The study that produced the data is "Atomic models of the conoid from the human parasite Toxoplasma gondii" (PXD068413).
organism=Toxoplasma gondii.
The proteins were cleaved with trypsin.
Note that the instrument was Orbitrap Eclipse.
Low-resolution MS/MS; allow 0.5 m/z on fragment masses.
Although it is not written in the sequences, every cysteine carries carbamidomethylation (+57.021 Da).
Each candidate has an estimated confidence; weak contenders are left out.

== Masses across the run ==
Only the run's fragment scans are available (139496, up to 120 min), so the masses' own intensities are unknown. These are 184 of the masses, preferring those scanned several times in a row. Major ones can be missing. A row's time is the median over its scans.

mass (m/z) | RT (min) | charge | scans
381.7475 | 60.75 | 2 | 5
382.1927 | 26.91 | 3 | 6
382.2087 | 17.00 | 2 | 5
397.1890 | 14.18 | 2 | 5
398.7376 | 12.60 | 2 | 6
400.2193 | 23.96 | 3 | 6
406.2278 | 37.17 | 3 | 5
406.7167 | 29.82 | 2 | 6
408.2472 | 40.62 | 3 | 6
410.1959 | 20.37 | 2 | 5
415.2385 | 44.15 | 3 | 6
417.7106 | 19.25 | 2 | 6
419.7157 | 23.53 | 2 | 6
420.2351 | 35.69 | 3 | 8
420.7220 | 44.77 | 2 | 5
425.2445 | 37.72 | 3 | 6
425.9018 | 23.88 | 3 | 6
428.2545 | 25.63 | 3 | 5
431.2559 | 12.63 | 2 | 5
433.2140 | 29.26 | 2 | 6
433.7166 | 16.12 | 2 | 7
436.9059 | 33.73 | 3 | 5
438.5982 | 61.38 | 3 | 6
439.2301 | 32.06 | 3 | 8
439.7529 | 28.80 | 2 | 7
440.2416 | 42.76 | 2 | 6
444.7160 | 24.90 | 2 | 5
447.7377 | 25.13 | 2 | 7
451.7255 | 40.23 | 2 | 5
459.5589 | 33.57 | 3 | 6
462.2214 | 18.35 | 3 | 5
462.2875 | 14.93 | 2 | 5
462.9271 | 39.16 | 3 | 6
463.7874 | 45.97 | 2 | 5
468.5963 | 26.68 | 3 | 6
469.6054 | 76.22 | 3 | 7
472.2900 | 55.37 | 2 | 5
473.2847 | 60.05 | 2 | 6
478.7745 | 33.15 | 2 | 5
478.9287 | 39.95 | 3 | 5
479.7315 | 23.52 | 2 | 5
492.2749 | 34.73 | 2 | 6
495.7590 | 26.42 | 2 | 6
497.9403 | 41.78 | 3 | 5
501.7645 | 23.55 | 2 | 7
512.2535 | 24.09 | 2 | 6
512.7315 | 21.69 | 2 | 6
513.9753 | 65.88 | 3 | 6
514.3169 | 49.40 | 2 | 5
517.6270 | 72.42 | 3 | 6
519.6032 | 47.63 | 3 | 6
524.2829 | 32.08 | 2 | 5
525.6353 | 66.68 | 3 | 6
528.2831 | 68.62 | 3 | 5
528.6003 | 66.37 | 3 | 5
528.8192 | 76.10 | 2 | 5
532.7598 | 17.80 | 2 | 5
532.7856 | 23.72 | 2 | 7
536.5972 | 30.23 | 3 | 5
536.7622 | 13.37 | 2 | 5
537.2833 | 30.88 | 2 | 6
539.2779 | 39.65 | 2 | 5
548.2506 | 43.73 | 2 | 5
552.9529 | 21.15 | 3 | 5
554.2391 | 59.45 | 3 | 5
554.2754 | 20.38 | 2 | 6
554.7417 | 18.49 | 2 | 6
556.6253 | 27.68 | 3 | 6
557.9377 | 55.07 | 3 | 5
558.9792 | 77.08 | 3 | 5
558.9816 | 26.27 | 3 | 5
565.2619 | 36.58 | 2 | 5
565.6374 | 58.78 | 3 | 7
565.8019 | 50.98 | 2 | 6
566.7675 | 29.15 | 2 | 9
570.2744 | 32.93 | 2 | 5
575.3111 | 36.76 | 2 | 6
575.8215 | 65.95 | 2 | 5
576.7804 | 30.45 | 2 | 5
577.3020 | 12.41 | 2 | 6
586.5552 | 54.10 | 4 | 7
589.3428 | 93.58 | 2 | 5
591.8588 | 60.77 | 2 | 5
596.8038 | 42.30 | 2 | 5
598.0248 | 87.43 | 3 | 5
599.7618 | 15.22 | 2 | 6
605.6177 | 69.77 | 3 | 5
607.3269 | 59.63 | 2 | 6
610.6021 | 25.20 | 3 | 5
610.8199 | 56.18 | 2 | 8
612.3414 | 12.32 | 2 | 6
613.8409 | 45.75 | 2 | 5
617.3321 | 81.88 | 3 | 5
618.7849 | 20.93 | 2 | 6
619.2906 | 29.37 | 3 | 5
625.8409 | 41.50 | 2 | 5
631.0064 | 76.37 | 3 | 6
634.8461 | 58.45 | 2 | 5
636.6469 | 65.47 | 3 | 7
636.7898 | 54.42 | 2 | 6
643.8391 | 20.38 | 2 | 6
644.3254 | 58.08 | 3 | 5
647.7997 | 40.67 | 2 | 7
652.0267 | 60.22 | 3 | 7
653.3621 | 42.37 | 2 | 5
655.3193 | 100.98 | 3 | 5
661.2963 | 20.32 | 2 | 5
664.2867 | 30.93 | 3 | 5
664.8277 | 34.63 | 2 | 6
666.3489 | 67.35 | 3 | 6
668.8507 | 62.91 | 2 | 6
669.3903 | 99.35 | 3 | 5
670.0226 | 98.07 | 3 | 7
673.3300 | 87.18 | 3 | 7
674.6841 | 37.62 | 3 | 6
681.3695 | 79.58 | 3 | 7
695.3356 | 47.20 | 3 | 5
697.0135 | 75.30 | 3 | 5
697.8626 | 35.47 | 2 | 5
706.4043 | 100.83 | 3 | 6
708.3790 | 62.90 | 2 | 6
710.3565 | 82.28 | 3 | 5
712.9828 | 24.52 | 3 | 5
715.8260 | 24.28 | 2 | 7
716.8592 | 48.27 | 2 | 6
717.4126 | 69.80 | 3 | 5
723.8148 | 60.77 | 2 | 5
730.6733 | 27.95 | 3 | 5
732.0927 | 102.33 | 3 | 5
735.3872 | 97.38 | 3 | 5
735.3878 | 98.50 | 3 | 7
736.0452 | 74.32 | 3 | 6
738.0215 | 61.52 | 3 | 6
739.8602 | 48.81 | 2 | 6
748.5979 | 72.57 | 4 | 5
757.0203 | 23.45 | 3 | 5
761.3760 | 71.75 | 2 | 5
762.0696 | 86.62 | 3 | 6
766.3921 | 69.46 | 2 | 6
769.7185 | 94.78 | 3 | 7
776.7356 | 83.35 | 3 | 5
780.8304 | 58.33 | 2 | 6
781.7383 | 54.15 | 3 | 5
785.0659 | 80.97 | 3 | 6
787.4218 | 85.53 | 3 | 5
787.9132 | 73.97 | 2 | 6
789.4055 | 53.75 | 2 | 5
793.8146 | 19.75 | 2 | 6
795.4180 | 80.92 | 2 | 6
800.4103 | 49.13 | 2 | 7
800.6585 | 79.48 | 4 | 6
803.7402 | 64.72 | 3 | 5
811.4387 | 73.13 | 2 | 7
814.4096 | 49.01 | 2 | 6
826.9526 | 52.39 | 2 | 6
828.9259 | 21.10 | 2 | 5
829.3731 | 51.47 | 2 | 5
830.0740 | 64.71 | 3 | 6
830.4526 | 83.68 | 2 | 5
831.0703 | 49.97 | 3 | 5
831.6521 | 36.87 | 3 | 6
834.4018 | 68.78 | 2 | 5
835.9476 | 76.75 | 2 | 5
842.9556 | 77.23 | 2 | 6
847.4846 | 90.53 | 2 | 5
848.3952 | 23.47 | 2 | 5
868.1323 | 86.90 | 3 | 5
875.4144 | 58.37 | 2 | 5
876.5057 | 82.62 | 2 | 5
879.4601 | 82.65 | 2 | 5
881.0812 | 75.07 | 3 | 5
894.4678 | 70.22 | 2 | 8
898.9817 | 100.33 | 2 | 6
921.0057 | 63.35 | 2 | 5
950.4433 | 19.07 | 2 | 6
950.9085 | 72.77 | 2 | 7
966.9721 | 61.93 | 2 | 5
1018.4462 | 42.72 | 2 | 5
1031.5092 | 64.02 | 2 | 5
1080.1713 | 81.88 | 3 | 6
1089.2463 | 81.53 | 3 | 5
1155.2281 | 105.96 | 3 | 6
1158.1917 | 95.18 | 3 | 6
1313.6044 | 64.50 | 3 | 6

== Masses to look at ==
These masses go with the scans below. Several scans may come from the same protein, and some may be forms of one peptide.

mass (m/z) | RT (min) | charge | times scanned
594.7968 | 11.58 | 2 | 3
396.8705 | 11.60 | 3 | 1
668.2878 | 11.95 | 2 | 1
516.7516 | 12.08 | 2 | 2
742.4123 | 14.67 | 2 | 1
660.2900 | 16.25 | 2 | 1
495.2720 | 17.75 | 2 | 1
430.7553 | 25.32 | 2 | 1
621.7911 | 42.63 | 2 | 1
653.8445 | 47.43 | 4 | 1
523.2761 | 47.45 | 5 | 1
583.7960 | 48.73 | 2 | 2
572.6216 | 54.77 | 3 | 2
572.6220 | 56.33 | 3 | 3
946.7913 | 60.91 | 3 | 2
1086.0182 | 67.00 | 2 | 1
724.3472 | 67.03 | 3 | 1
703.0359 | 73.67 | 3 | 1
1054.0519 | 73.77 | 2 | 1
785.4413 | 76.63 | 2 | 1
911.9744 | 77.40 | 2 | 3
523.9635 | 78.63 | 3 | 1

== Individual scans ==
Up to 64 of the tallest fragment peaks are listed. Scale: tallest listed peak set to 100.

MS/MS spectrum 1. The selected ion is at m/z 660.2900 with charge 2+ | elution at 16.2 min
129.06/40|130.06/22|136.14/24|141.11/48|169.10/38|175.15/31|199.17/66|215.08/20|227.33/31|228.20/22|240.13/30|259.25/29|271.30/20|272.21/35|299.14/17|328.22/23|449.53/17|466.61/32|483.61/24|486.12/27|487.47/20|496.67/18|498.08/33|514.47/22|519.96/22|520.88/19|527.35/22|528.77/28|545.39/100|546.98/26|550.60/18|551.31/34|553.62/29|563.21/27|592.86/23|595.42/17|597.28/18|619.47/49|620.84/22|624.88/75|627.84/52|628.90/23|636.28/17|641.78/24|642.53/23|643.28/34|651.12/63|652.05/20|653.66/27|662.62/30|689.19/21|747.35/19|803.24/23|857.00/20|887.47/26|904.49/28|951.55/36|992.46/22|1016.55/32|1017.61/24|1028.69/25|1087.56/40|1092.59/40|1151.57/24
Top candidate: APAEGM[Oxidation]QSEMPR, confident
Annotated peaks: a2 = 141.11; b2 = 169.10; y1 = 175.15; b3 = 240.13; y2 = 272.21; y5 = 619.47; y11^2 = 624.88; prec-H2O^2 = 651.12; y6 = 747.35; y8 = 951.55; y10 = 1151.57

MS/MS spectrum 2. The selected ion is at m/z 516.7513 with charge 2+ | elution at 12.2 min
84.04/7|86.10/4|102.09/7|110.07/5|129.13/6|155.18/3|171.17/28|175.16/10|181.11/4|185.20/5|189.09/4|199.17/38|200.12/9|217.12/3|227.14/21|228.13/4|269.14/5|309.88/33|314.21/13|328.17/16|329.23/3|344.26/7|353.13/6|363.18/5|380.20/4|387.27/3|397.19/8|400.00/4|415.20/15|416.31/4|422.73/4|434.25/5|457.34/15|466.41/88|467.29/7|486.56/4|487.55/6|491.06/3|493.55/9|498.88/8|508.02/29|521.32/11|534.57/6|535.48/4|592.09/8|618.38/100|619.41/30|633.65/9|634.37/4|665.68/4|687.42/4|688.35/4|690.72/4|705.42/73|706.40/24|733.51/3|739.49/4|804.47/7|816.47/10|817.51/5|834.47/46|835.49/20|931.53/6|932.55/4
Top candidate: TPESPSASTR, confident
Annotated peaks: a2 = 171.17; y1 = 175.16; b2-H2O = 181.11; b2 = 199.17; y6^2 = 309.88; b3 = 328.17; y3 = 363.18; a4 = 387.27; b4-H2O = 397.19; b4 = 415.20; y4 = 434.25; y9-H2O^2 = 457.34; y9^2 = 466.41; prec-H2O^2 = 508.02; y5 = 521.32; y6 = 618.38; y6 isotope = 619.41; y7-H2O = 687.42; y7-NH3 = 688.35; y7 = 705.42; y7 isotope = 706.40; y8-H2O = 816.47; y8 = 834.47; y8 isotope = 835.49; y9 = 931.53; y9 isotope = 932.55

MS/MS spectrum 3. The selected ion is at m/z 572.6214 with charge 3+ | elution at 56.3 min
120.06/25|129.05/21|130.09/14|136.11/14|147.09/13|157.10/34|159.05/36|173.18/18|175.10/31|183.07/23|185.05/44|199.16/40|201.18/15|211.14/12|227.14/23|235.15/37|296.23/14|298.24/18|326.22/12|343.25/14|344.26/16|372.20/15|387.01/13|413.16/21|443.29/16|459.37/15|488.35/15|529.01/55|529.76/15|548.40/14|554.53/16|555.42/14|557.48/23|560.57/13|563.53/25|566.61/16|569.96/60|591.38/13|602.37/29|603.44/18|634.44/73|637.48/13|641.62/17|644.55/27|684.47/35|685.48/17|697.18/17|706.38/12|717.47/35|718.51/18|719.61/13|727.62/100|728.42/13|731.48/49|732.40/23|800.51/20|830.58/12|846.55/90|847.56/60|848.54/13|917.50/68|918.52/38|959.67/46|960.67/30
Top candidate: DFWETRPGATSVPPR, confident
Annotated peaks: imm F = 120.06; y1-H2O = 157.10; imm W = 159.05; y1 = 175.10; a2 = 235.15; y11^2 = 569.96; y12^2 = 634.44; y13^2 = 727.62

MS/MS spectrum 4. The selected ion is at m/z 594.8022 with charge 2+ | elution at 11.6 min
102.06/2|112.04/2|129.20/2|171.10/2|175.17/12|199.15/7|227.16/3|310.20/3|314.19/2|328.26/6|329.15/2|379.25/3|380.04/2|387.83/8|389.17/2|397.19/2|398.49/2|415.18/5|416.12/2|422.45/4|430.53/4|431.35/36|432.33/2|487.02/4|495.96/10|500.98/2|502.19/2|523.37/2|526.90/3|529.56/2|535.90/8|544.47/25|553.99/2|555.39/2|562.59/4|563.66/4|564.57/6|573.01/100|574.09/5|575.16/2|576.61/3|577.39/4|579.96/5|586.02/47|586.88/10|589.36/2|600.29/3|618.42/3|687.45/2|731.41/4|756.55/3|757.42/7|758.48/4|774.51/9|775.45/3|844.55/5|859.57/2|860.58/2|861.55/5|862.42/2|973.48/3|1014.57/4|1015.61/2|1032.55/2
Against scan 2, the neutral mass is about 156.10 Da heavier. The peaks in common include that scan's b2, b3, b4 and y1. Shifted by that mass, divided by the ion's charge: scan 2's y6 to 774.51 (y7 here), y6^2 to 387.83 (y7^2 here), y7 to 861.55 (y8 here), y9^2 to 544.47 (y10^2 here).
Top candidate: TPESPSASTRR, confident
Annotated peaks: a2 = 171.10; y1 = 175.17; b2 = 199.15; b3-H2O = 310.20; y2-NH3 = 314.19; b3 = 328.26; y7^2 = 387.83; b4 = 415.18; b4 isotope = 416.12; y8^2 = 431.35; y9^2 = 495.96; y10^2 = 544.47; prec-H2O^2 = 586.02; y7-H2O = 756.55; y7 = 774.51; y7 isotope = 775.45; y8-NH3 = 844.55; y8 = 861.55; y8 isotope = 862.42; y9-NH3 = 973.48; b10 = 1014.57; b10 isotope = 1015.61

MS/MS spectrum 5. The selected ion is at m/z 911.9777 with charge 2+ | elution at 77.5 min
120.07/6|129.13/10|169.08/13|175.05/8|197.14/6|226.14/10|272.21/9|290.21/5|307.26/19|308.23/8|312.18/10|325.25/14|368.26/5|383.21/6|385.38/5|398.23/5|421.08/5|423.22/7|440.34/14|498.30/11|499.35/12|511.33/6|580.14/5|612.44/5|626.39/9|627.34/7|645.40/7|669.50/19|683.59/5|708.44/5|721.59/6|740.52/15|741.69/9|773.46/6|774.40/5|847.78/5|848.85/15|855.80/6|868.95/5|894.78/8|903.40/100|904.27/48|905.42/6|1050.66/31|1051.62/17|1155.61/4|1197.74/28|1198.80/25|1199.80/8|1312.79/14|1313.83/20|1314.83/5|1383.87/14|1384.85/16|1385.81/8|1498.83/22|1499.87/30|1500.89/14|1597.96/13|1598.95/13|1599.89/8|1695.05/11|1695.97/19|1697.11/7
Top candidate: KPVDADFFYAGLGGPIR, confident
Annotated peaks: imm F = 120.07; y1 = 175.05; b2 = 226.14; b3-H2O = 307.26; b3 = 325.25; y3-NH3 = 368.26; y3 = 385.38; b4-NH3 = 423.22; b4 = 440.34; y5 = 499.35; b5 = 511.33; y6 = 612.44; b6 = 626.39; y7 = 669.50; y13-H2O^2 = 683.59; y8 = 740.52; y8 isotope = 741.69; b7 = 773.46; prec-H2O^2 = 903.40; y10 = 1050.66; y10 isotope = 1051.62; y11 = 1197.74; y11 isotope = 1198.80; y12 = 1312.79; y13 = 1383.87; y14 = 1498.83; y15 = 1597.96; y15 isotope = 1598.95; y16 = 1695.05

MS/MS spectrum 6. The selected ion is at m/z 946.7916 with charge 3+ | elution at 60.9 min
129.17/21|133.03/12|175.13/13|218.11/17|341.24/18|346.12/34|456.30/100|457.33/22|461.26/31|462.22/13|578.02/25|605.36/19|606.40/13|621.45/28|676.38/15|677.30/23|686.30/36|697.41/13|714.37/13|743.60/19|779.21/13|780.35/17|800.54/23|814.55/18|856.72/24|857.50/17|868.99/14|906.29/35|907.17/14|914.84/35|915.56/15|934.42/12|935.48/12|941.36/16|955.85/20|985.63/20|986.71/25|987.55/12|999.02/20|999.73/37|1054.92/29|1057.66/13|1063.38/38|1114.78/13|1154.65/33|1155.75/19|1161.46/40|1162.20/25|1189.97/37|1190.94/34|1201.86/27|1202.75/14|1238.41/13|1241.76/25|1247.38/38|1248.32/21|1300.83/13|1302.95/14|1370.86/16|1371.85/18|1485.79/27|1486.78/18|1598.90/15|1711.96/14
Top candidate: CGQDGPVQSVVLLDESPNEKTEPPSR, confident
Annotated peaks: a1 = 133.03; y1 = 175.13; b2 = 218.11; y3-H2O = 341.24; b3 = 346.12; y4 = 456.30; y4 isotope = 457.33; b4 = 461.26; b4 isotope = 462.22; y10^2 = 578.02; b13^2 = 677.30; y6 = 686.30; b7-NH3 = 697.41; b7 = 714.37; y13^2 = 743.60; y7 = 814.55; y15^2 = 856.72; y16^2 = 906.29; y17^2 = 955.85; y18^2 = 999.02; y9 = 1057.66; y19^2 = 1063.38; y10 = 1154.65; y10 isotope = 1155.75; y21^2 = 1161.46; y22^2 = 1189.97; y23-H2O^2 = 1238.41; y11 = 1241.76; y23^2 = 1247.38; y12 = 1370.86; y13 = 1485.79; y13 isotope = 1486.78; y14 = 1598.90; y15 = 1711.96

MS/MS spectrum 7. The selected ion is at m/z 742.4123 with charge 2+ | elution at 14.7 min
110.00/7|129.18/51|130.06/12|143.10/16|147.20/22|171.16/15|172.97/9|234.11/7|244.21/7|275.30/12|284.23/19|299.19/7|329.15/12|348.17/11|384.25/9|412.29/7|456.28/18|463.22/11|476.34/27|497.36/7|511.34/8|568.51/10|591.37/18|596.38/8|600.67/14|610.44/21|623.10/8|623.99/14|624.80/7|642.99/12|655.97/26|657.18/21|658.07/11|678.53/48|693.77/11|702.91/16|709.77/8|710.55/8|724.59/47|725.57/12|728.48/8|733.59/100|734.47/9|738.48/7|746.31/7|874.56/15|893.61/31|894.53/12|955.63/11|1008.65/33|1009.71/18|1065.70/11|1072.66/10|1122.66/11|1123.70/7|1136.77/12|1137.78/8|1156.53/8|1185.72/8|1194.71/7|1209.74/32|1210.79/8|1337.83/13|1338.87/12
Top candidate: unassigned

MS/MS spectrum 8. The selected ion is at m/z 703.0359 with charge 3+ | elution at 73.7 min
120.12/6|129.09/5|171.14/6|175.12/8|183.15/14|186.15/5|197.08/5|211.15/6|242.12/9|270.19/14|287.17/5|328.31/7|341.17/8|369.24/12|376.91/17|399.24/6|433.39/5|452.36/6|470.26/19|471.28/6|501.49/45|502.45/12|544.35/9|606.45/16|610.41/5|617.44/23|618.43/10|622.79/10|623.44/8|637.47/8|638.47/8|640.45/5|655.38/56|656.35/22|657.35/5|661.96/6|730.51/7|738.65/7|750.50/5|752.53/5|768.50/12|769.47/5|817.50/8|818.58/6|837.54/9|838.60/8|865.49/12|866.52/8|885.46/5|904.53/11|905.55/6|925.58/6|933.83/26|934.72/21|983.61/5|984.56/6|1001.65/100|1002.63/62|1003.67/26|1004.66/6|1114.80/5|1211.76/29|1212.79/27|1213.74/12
Top candidate: GALPGDVTGQPLPSSIFASHR, confident
Annotated peaks: imm F = 120.12; b2 = 129.09; y1 = 175.12; b3 = 242.12; y3 = 399.24; y4-H2O = 452.36; y4 = 470.26; y4 isotope = 471.28; y9^2 = 501.49; y11^2 = 606.45; b7 = 610.41; y5 = 617.44; y5 isotope = 618.43; y18^3 = 622.79; y6 = 730.51; b9-H2O = 750.50; b9 = 768.50; b9 isotope = 769.47; y7 = 817.50; y7 isotope = 818.58; y8 = 904.53; y8 isotope = 905.55; y18^2 = 933.83; y9-H2O = 983.61; y9-NH3 = 984.56; y9 = 1001.65; y9 isotope = 1002.63; y10 = 1114.80; y11 = 1211.76; y11 isotope = 1212.79

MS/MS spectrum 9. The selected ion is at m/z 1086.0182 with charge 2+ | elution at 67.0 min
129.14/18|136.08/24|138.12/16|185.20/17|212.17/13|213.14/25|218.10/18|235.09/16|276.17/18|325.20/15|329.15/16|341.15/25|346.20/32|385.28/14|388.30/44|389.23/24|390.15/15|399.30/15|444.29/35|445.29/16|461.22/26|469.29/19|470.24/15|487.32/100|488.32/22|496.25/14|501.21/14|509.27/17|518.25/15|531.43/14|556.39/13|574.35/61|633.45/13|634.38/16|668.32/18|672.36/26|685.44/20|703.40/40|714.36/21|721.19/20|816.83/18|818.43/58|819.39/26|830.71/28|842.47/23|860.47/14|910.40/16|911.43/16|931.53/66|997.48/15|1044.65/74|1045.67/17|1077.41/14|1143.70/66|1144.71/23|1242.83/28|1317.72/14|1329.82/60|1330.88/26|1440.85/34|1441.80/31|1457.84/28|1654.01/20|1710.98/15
Against scan 6, the neutral mass is about 667.33 Da lighter. Recurring here: scan 6's b2, b3, b4 and b7. Shifted by that mass: scan 6's y10 to 487.32 (y4 here), y11 to 574.35 (y5 here), y12 to 703.40 (y6 here), y13 to 818.43 (y7 here), y14 to 931.53 (y8 here).
Top candidate: CGQDGPVQSVVLLDESPNEK, confident
Annotated peaks: y1-H2O = 129.14; b2 = 218.10; y2 = 276.17; b3-NH3 = 329.15; b3 = 346.20; b4-NH3 = 444.29; b4 = 461.22; y4-H2O = 469.29; y4 = 487.32; y4 isotope = 488.32; b5-NH3 = 501.21; b5 = 518.25; y5-H2O = 556.39; y5 = 574.35; y6-H2O = 685.44; y6 = 703.40; b7 = 714.36; y7 = 818.43; y7 isotope = 819.39; b8 = 842.47; b9-H2O = 911.43; y8 = 931.53; y9 = 1044.65; y9 isotope = 1045.67; prec-H2O^2 = 1077.41; y10 = 1143.70; y10 isotope = 1144.71; y11 = 1242.83; y12 = 1329.82; y12 isotope = 1330.88; y13 = 1457.84; y15 = 1654.01; y16 = 1710.98

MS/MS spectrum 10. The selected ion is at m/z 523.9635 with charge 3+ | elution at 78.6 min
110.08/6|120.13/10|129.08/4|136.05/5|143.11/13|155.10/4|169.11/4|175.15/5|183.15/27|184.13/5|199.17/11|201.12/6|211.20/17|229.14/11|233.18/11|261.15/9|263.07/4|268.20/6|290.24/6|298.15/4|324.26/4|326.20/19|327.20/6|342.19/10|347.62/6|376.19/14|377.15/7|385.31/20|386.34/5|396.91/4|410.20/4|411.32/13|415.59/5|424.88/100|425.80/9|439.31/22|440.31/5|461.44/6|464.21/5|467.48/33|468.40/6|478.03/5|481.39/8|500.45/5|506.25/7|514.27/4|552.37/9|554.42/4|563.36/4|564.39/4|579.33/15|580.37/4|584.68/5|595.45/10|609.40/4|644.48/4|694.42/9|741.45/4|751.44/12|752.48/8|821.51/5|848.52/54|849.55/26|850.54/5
Top candidate: GLPLDLIPGDGHPLR, confident
Annotated peaks: imm H = 110.08; a2 = 143.11; y1 = 175.15; b3 = 268.20; y5^2 = 290.24; y7^2 = 376.19; y3 = 385.31; y3 isotope = 386.34; y8^2 = 424.88; y13^3 = 467.48; y9^2 = 481.39; y5 = 579.33; y5 isotope = 580.37; y11^2 = 595.45; b6 = 609.40; y6 = 694.42; y7 = 751.44; y8 = 848.52; y8 isotope = 849.55

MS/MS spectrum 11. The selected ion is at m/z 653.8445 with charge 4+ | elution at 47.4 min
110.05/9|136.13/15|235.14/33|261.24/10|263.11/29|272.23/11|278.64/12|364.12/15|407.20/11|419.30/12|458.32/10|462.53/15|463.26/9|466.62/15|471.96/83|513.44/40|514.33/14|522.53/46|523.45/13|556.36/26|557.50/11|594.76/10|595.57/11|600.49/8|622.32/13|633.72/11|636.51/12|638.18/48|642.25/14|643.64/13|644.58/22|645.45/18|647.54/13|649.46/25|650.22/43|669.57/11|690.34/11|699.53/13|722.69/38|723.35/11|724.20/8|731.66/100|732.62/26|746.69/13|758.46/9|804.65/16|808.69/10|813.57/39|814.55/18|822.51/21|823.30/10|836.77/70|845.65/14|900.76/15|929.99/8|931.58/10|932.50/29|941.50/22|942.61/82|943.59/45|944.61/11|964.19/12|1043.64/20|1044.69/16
Top candidate: RPEPAASM[Oxidation]PPRPASPLQGSLHFPR, fairly confident
Annotated peaks: imm H = 110.05; y2 = 272.23; y3 = 419.30; b4-NH3 = 463.26; y4 = 556.36; y4 isotope = 557.50; b6 = 622.32; y5 = 669.57; b14-H2O^2 = 722.69; b14^2 = 731.66; y7 = 813.57; y7 isotope = 814.55; b16^2 = 836.77; b17^2 = 900.76; y8 = 941.50

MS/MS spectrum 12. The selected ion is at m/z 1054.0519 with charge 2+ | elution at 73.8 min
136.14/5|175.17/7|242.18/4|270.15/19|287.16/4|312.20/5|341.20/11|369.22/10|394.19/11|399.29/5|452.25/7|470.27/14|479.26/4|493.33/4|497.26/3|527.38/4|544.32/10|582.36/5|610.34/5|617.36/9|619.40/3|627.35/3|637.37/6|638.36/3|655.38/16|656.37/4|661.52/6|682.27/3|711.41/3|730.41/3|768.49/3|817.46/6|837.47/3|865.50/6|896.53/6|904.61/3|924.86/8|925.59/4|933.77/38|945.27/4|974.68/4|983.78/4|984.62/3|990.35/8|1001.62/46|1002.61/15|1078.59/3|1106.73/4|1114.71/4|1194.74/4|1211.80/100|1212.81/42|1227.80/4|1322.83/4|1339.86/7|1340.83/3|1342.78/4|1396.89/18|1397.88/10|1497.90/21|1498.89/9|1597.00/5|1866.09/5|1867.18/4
Same neutral mass as scan 8, in a different charge state and at about the same time. The peaks in common include scan 8's y5, y6, y7, y8, y9, y10, y11 and y18^2.
Top candidate: GALPGDVTGQPLPSSIFASHR, confident
Annotated peaks: y1 = 175.17; b3 = 242.18; y2 = 312.20; y3 = 399.29; y4-H2O = 452.25; y4 = 470.27; b6-H2O = 493.33; a7 = 582.36; b7 = 610.34; y5 = 617.36; y12-H2O^2 = 661.52; b8 = 711.41; y6 = 730.41; b9 = 768.49; y7 = 817.46; b10 = 896.53; y8 = 904.61; y18-H2O^2 = 924.86; y18^2 = 933.77; y19^2 = 990.35; y9 = 1001.62; y9 isotope = 1002.61; a12 = 1078.59; b12 = 1106.73; y10 = 1114.71; y11-NH3 = 1194.74; y11 = 1211.80; y11 isotope = 1212.81; y12-NH3 = 1322.83; y12 = 1339.86; y12 isotope = 1340.83; y13 = 1396.89; y13 isotope = 1397.88; y14 = 1497.90; y14 isotope = 1498.89; y15 = 1597.00; y18 = 1866.09; y18 isotope = 1867.18

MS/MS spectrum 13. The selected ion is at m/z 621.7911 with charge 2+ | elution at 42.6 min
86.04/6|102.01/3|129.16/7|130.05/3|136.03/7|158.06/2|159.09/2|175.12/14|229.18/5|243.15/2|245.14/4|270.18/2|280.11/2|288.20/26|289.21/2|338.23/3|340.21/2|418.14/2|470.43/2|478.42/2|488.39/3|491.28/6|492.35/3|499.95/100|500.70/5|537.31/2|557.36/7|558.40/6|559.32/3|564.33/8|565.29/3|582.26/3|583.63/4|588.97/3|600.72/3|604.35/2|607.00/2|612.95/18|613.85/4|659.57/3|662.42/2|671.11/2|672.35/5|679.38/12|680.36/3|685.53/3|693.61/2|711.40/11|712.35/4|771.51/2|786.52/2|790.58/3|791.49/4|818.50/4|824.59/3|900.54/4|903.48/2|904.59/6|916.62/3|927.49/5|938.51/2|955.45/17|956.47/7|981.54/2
Top candidate: EDYRDFEIR, confident
Annotated peaks: a1 = 102.01; imm Y = 136.03; y1 = 175.12; b2 = 245.14; y2 = 288.20; y7^2 = 499.95; y8^2 = 557.36; y4 or b4 = 564.33; prec-H2O^2 = 612.95; y5 = 679.38; y5 isotope = 680.36; y6-NH3 = 818.50; b7 = 955.45; b7 isotope = 956.47; y7-NH3 = 981.54

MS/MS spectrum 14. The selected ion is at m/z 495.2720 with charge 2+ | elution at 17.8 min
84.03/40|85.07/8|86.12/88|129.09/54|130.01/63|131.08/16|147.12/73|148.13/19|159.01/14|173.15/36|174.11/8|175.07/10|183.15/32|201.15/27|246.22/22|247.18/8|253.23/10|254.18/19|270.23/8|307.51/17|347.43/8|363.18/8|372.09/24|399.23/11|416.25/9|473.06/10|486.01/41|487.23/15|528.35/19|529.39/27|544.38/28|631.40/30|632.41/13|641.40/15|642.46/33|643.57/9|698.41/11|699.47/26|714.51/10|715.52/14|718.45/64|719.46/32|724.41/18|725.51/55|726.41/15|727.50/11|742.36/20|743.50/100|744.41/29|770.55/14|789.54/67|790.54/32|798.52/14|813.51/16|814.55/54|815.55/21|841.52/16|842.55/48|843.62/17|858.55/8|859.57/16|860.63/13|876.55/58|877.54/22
Top candidate: LSASSGAQLR, confident
Annotated peaks: a2 = 173.15; y1 = 175.07; b2-H2O = 183.15; b2 = 201.15; b3-H2O = 254.18; y2-H2O = 270.23; y3 = 416.25; prec-H2O^2 = 486.01; y5 = 544.38; y6 = 631.40; y6 isotope = 632.41; y7 = 718.45; y7 isotope = 719.46; y8 = 789.54; y8 isotope = 790.54; b9-NH3 = 798.52; y9-H2O = 858.55; y9 = 876.55; y9 isotope = 877.54

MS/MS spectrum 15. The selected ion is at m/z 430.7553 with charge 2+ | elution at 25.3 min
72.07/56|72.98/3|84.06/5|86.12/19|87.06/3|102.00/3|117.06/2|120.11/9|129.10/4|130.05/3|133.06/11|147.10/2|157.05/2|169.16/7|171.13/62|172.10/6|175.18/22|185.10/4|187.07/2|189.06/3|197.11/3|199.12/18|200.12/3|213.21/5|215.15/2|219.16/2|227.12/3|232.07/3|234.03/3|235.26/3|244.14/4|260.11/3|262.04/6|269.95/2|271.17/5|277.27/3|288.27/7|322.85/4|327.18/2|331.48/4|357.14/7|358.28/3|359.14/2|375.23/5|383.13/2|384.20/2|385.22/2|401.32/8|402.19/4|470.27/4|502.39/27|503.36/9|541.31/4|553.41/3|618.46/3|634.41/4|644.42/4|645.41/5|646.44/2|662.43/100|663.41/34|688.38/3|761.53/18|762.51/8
Top candidate: VVCTIIR, confident
Annotated peaks: imm L/I = 86.12; a2 = 171.13; y1 = 175.18; b2 = 199.12; y2 = 288.27; y3 = 401.32; y4 = 502.39; y4 isotope = 503.36; y5-H2O = 644.42; y5-NH3 = 645.41; y5-NH3 isotope = 646.44; y5 = 662.43; y5 isotope = 663.41; y6 = 761.53; y6 isotope = 762.51

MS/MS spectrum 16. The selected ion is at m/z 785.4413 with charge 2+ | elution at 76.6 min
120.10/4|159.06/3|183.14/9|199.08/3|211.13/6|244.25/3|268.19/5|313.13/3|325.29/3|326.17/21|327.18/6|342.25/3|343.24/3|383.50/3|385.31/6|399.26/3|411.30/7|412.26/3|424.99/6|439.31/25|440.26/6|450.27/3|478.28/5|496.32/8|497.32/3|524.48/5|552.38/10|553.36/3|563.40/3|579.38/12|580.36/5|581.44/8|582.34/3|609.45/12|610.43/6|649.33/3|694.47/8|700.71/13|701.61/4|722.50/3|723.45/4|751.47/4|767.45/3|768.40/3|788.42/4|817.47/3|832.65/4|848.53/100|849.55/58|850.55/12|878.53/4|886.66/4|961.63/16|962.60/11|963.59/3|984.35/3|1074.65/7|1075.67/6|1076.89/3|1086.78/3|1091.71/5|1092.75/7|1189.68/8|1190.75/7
The same neutral mass as scan 10, in a different charge state, but 2 min earlier. Recurring here: scan 10's b3, b6, y3, y5, y6, y7 and y8.
Top candidate: GLPLDLIPGDGHPLR, confident
Annotated peaks: b3 = 268.19; y3 = 385.31; b5-H2O = 478.28; b5 = 496.32; b5 isotope = 497.32; y5 = 579.38; y5 isotope = 580.36; a6 = 581.44; b6 = 609.45; b6 isotope = 610.43; y6 = 694.47; y13^2 = 700.71; b7 = 722.50; y7 = 751.47; y8 = 848.53; y8 isotope = 849.55; y9 = 961.63; y9 isotope = 962.60; y10 = 1074.65; y10 isotope = 1075.67; y11 = 1189.68

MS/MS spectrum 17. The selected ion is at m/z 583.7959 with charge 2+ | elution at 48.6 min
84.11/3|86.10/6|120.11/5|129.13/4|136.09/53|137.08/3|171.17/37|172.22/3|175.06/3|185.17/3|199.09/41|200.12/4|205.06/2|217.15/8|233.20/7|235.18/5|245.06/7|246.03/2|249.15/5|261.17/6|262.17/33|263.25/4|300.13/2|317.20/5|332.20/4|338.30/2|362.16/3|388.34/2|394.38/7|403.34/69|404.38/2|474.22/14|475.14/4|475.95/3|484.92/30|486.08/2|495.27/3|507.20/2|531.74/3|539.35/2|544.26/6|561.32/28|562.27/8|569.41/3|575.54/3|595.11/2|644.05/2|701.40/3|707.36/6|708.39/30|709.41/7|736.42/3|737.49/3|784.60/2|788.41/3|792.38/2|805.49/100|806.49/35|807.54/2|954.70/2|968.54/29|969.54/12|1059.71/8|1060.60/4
Top candidate: VVYPFSPDSR, confident
Annotated peaks: imm F = 120.11; imm Y = 136.09; a2 = 171.17; y1 = 175.06; b2 = 199.09; y2 = 262.17; b3 = 362.16; y7^2 = 403.34; y4 = 474.22; y4 isotope = 475.14; y8^2 = 484.92; y5-NH3 = 544.26; y5 = 561.32; y5 isotope = 562.27; y6 = 708.39; y6 isotope = 709.41; y7-NH3 = 788.41; y7 = 805.49; y7 isotope = 806.49; y8 = 968.54; y8 isotope = 969.54

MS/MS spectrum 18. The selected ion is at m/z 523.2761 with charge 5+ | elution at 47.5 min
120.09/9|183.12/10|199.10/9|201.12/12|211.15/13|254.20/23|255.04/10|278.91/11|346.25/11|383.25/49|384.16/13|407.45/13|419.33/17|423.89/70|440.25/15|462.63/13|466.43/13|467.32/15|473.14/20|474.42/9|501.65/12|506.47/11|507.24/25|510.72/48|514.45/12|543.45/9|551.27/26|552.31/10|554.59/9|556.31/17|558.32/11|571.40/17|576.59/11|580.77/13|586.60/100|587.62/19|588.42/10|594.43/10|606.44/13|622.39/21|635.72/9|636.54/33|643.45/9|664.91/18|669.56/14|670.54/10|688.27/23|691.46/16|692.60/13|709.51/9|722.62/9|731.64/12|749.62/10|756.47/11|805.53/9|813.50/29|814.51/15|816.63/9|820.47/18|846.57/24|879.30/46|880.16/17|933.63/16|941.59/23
The same neutral mass as scan 11, in a different charge state and at about the same time. Recurring here: that scan's b6, b14^2, y3, y4, y5, y7 and y8.
Top candidate: RPEPAASM[Oxidation]PPRPASPLQGSLHFPR, confident
Annotated peaks: imm F = 120.09; b2 = 254.20; b3 = 383.25; b3 isotope = 384.16; y7^2 = 407.45; y3 = 419.33; b5 = 551.27; b5 isotope = 552.31; y4 = 556.31; y16^3 = 586.60; a6 = 594.43; b6 = 622.39; y5 = 669.56; b14^2 = 731.64; y6 = 756.47; y7 = 813.50; y7 isotope = 814.51; y16^2 = 879.30; y8 = 941.59

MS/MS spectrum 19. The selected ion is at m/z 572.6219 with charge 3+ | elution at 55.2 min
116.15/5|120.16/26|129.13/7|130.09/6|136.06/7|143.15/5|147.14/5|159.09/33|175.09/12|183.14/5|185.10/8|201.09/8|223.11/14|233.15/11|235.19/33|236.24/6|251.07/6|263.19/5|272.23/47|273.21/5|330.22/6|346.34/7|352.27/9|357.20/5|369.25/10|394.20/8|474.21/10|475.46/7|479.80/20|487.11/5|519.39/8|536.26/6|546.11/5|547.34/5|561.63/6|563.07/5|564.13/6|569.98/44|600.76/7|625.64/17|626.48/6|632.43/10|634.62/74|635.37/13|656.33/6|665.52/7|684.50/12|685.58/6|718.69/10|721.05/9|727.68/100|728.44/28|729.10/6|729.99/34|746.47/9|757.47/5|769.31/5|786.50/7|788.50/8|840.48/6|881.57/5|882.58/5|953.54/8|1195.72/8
Same precursor as scan 3. Recurring here: that scan's y1, y11^2, y12^2 and y13^2.
Top candidate: DFWETRPGATSVPPR, confident
Annotated peaks: imm F = 120.16; imm W = 159.09; y1 = 175.09; y3^2 = 185.10; a2 = 235.19; b2 = 263.19; y2 = 272.23; y3-NH3 = 352.27; y3 = 369.25; y10^2 = 519.39; y11^2 = 569.98; y12-H2O^2 = 625.64; y12^2 = 634.62; y6 = 656.33; y13-H2O^2 = 718.69; y13^2 = 727.68; y9 = 881.57

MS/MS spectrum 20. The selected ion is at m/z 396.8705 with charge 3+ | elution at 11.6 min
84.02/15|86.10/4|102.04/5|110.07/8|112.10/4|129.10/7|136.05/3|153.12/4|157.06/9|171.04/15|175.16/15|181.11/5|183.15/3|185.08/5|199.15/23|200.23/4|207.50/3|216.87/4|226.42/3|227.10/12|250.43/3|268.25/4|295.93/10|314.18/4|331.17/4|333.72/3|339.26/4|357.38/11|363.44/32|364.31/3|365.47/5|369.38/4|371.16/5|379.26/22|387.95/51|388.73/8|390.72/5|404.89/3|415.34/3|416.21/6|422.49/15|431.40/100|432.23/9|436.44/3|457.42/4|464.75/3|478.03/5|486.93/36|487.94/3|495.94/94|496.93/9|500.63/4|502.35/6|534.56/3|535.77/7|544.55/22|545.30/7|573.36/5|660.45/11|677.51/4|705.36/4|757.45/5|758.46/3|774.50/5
Same neutral mass as scan 4, in a different charge state and at about the same time. Shared peaks include scan 4's b2, y1, y7, y7^2, y8^2, y9^2 and y10^2.
Top candidate: TPESPSASTRR, confident
Annotated peaks: y1-H2O = 157.06; a2 = 171.04; y1 = 175.16; b2-H2O = 181.11; b2 = 199.15; y5^2 = 295.93; y6^2 = 339.26; y10^3 = 363.44; y7^2 = 387.95; y8-H2O^2 = 422.49; y8^2 = 431.40; y9-H2O^2 = 486.93; y9^2 = 495.94; y10^2 = 544.55; y6-NH3 = 660.45; y6 = 677.51; y7 = 774.50

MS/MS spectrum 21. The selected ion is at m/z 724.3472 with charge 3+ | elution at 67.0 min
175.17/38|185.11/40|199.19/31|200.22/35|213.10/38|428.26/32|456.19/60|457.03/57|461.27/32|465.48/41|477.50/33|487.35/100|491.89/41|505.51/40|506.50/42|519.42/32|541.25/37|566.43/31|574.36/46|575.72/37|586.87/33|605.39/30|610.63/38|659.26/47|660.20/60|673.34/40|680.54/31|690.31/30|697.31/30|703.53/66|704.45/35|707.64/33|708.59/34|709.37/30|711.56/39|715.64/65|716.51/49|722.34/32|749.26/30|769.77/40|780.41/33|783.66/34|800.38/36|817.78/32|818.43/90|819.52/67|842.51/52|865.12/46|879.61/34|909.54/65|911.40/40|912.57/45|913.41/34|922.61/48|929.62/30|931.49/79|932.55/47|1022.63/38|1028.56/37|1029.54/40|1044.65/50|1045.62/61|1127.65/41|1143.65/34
The same neutral mass as scan 9, at another charge and at about the same time. The peaks in common include that scan's b8, y4, y5, y6, y7, y8, y9 and y10.
Top candidate: CGQDGPVQSVVLLDESPNEK, confident
Annotated peaks: b4 = 461.27; y4 = 487.35; y5 = 574.36; y6 = 703.53; y6 isotope = 704.45; y7 = 818.43; b8 = 842.51; y8 = 931.49; y8 isotope = 932.55; b10 = 1028.56; y9 = 1044.65; b11 = 1127.65; y10 = 1143.65

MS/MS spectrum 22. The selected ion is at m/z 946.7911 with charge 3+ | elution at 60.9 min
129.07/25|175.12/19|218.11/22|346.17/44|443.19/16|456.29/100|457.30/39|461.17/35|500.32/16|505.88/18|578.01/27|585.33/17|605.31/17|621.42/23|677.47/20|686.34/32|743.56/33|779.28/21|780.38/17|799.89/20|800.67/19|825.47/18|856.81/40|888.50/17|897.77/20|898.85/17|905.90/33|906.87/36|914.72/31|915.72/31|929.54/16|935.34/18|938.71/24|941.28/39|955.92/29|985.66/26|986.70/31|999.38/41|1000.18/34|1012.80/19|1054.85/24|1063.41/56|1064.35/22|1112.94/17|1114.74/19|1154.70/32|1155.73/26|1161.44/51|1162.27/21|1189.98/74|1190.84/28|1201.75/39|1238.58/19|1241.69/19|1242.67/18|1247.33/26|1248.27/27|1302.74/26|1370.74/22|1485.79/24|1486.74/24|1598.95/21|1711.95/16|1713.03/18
Same precursor as scan 6 and at about the same time. Recurring here: that scan's y15^2, y16^2, y17^2, y18^2, y19^2, y21^2, y22^2 and y23^2.
Top candidate: CGQDGPVQSVVLLDESPNEKTEPPSR, confident
Annotated peaks: y1 = 175.12; b2 = 218.11; b3 = 346.17; b4-H2O = 443.19; y4 = 456.29; y4 isotope = 457.30; b4 = 461.17; y10^2 = 578.01; y5 = 585.33; y11^2 = 621.42; b13^2 = 677.47; y6 = 686.34; y13^2 = 743.56; y15^2 = 856.81; y16^2 = 905.90; b9 = 929.54; y17^2 = 955.92; y18^2 = 999.38; b19^2 = 1012.80; y19^2 = 1063.41; y20^2 = 1112.94; y10 = 1154.70; y10 isotope = 1155.73; y21^2 = 1161.44; y22^2 = 1189.98; y11 = 1241.69; y11 isotope = 1242.67; y23^2 = 1247.33; y12 = 1370.74; y13 = 1485.79; y13 isotope = 1486.74; y15 = 1711.95; y15 isotope = 1713.03

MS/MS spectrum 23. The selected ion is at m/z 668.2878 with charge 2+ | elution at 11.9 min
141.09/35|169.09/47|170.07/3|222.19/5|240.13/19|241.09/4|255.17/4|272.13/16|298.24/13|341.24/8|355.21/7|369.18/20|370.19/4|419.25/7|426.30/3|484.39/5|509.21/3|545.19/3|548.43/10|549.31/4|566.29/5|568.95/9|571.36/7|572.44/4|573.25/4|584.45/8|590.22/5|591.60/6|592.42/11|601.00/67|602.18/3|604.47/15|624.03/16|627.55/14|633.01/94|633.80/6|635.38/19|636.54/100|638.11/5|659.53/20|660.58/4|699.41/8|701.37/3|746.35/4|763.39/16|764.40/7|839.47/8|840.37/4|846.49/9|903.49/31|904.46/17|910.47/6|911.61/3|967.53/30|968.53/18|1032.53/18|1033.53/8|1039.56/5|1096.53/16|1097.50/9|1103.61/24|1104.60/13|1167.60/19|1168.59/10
Against scan 1, the neutral mass is about 16.00 Da heavier. Shared peaks include that scan's b2, b3 and y2. Shifted by that mass, divided by the ion's charge: that scan's y5 to 635.38, y6 to 763.39, y8 to 967.53, y10 to 1167.60, y11^2 to 633.01.
Top candidate: APAEGM[Oxidation]QSEM[Oxidation]PR, confident
Annotated peaks: a2 = 141.09; b2 = 169.09; b3-H2O = 222.19; b3 = 240.13; y2-NH3 = 255.17; y2 = 272.13; a4 = 341.24; b4 = 369.18; b4 isotope = 370.19; y3 = 419.25; b5 = 426.30; y8^2 = 484.39; a6 = 545.19; y4 = 548.43; y4 isotope = 549.31; b6 = 573.25; y10^2 = 584.45; y11-H2O^2 = 624.03; y11^2 = 633.01; y5 = 635.38; prec-H2O^2 = 659.53; b7 = 701.37; y6-NH3 = 746.35; y6 = 763.39; y6 isotope = 764.40; y7 = 910.47; y7 isotope = 911.61; y8 = 967.53; y8 isotope = 968.53; y9 = 1096.53; y9 isotope = 1097.50; y10 = 1167.60; y10 isotope = 1168.59

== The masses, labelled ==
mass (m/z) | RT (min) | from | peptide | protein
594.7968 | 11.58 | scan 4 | TPESPSASTRR | Kinesin motor domain-containing protein (A0A7J6KAC7)
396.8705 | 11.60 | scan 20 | TPESPSASTRR | Kinesin motor domain-containing protein (A0A7J6KAC7)
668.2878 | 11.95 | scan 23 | APAEGM[Oxidation]QSEM[Oxidation]PR | Kinesin motor domain-containing protein (A0A7J6KAC7)
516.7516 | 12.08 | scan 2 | TPESPSASTR | Kinesin motor domain-containing protein (A0A7J6KAC7)
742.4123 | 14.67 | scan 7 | not assigned | -
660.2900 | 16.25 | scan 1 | APAEGM[Oxidation]QSEMPR | Kinesin motor domain-containing protein (A0A7J6KAC7)
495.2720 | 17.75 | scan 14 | LSASSGAQLR | Kinesin motor domain-containing protein (A0A7J6KAC7)
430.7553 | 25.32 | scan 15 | VVCTIIR | Kinesin motor domain-containing protein (A0A7J6KAC7)
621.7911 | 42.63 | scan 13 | EDYRDFEIR | Kinesin motor domain-containing protein (A0A7J6KAC7)
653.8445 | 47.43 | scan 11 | RPEPAASM[Oxidation]PPRPASPLQGSLHFPR | Kinesin motor domain-containing protein (A0A7J6KAC7)
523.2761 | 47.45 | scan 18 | RPEPAASM[Oxidation]PPRPASPLQGSLHFPR | Kinesin motor domain-containing protein (A0A7J6KAC7)
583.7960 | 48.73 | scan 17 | VVYPFSPDSR | Kinesin motor domain-containing protein (A0A7J6KAC7)
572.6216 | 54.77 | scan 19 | DFWETRPGATSVPPR | Kinesin motor domain-containing protein (A0A7J6KAC7)
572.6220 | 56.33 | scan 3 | DFWETRPGATSVPPR | Kinesin motor domain-containing protein (A0A7J6KAC7)
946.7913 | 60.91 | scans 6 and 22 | CGQDGPVQSVVLLDESPNEKTEPPSR | Kinesin motor domain-containing protein (A0A7J6KAC7)
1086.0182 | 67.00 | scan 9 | CGQDGPVQSVVLLDESPNEK | Kinesin motor domain-containing protein (A0A7J6KAC7)
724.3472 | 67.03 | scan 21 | CGQDGPVQSVVLLDESPNEK | Kinesin motor domain-containing protein (A0A7J6KAC7)
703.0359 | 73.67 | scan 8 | GALPGDVTGQPLPSSIFASHR | Kinesin motor domain-containing protein (A0A7J6KAC7)
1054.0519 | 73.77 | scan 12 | GALPGDVTGQPLPSSIFASHR | Kinesin motor domain-containing protein (A0A7J6KAC7)
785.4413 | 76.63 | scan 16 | GLPLDLIPGDGHPLR | Kinesin motor domain-containing protein (A0A7J6KAC7)
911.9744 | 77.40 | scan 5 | KPVDADFFYAGLGGPIR | Kinesin motor domain-containing protein (A0A7J6KAC7)
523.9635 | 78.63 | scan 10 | GLPLDLIPGDGHPLR | Kinesin motor domain-containing protein (A0A7J6KAC7)

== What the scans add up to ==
- Scans 1, 2, 3, 4, 5, 6, 8, 9, 10, 11, 12, 13, 14, 15, 16, 17, 18, 19, 20, 21, 22 and 23: 14 peptides of Kinesin motor domain-containing protein (TGRH88_010760, A0A7J6KAC7). These scans cover residues 1846-1864, 1868-1882, 1887-1962, 1975-1983, 1991-2007, 2047-2061 and 2140-2165 of its 2410 residues.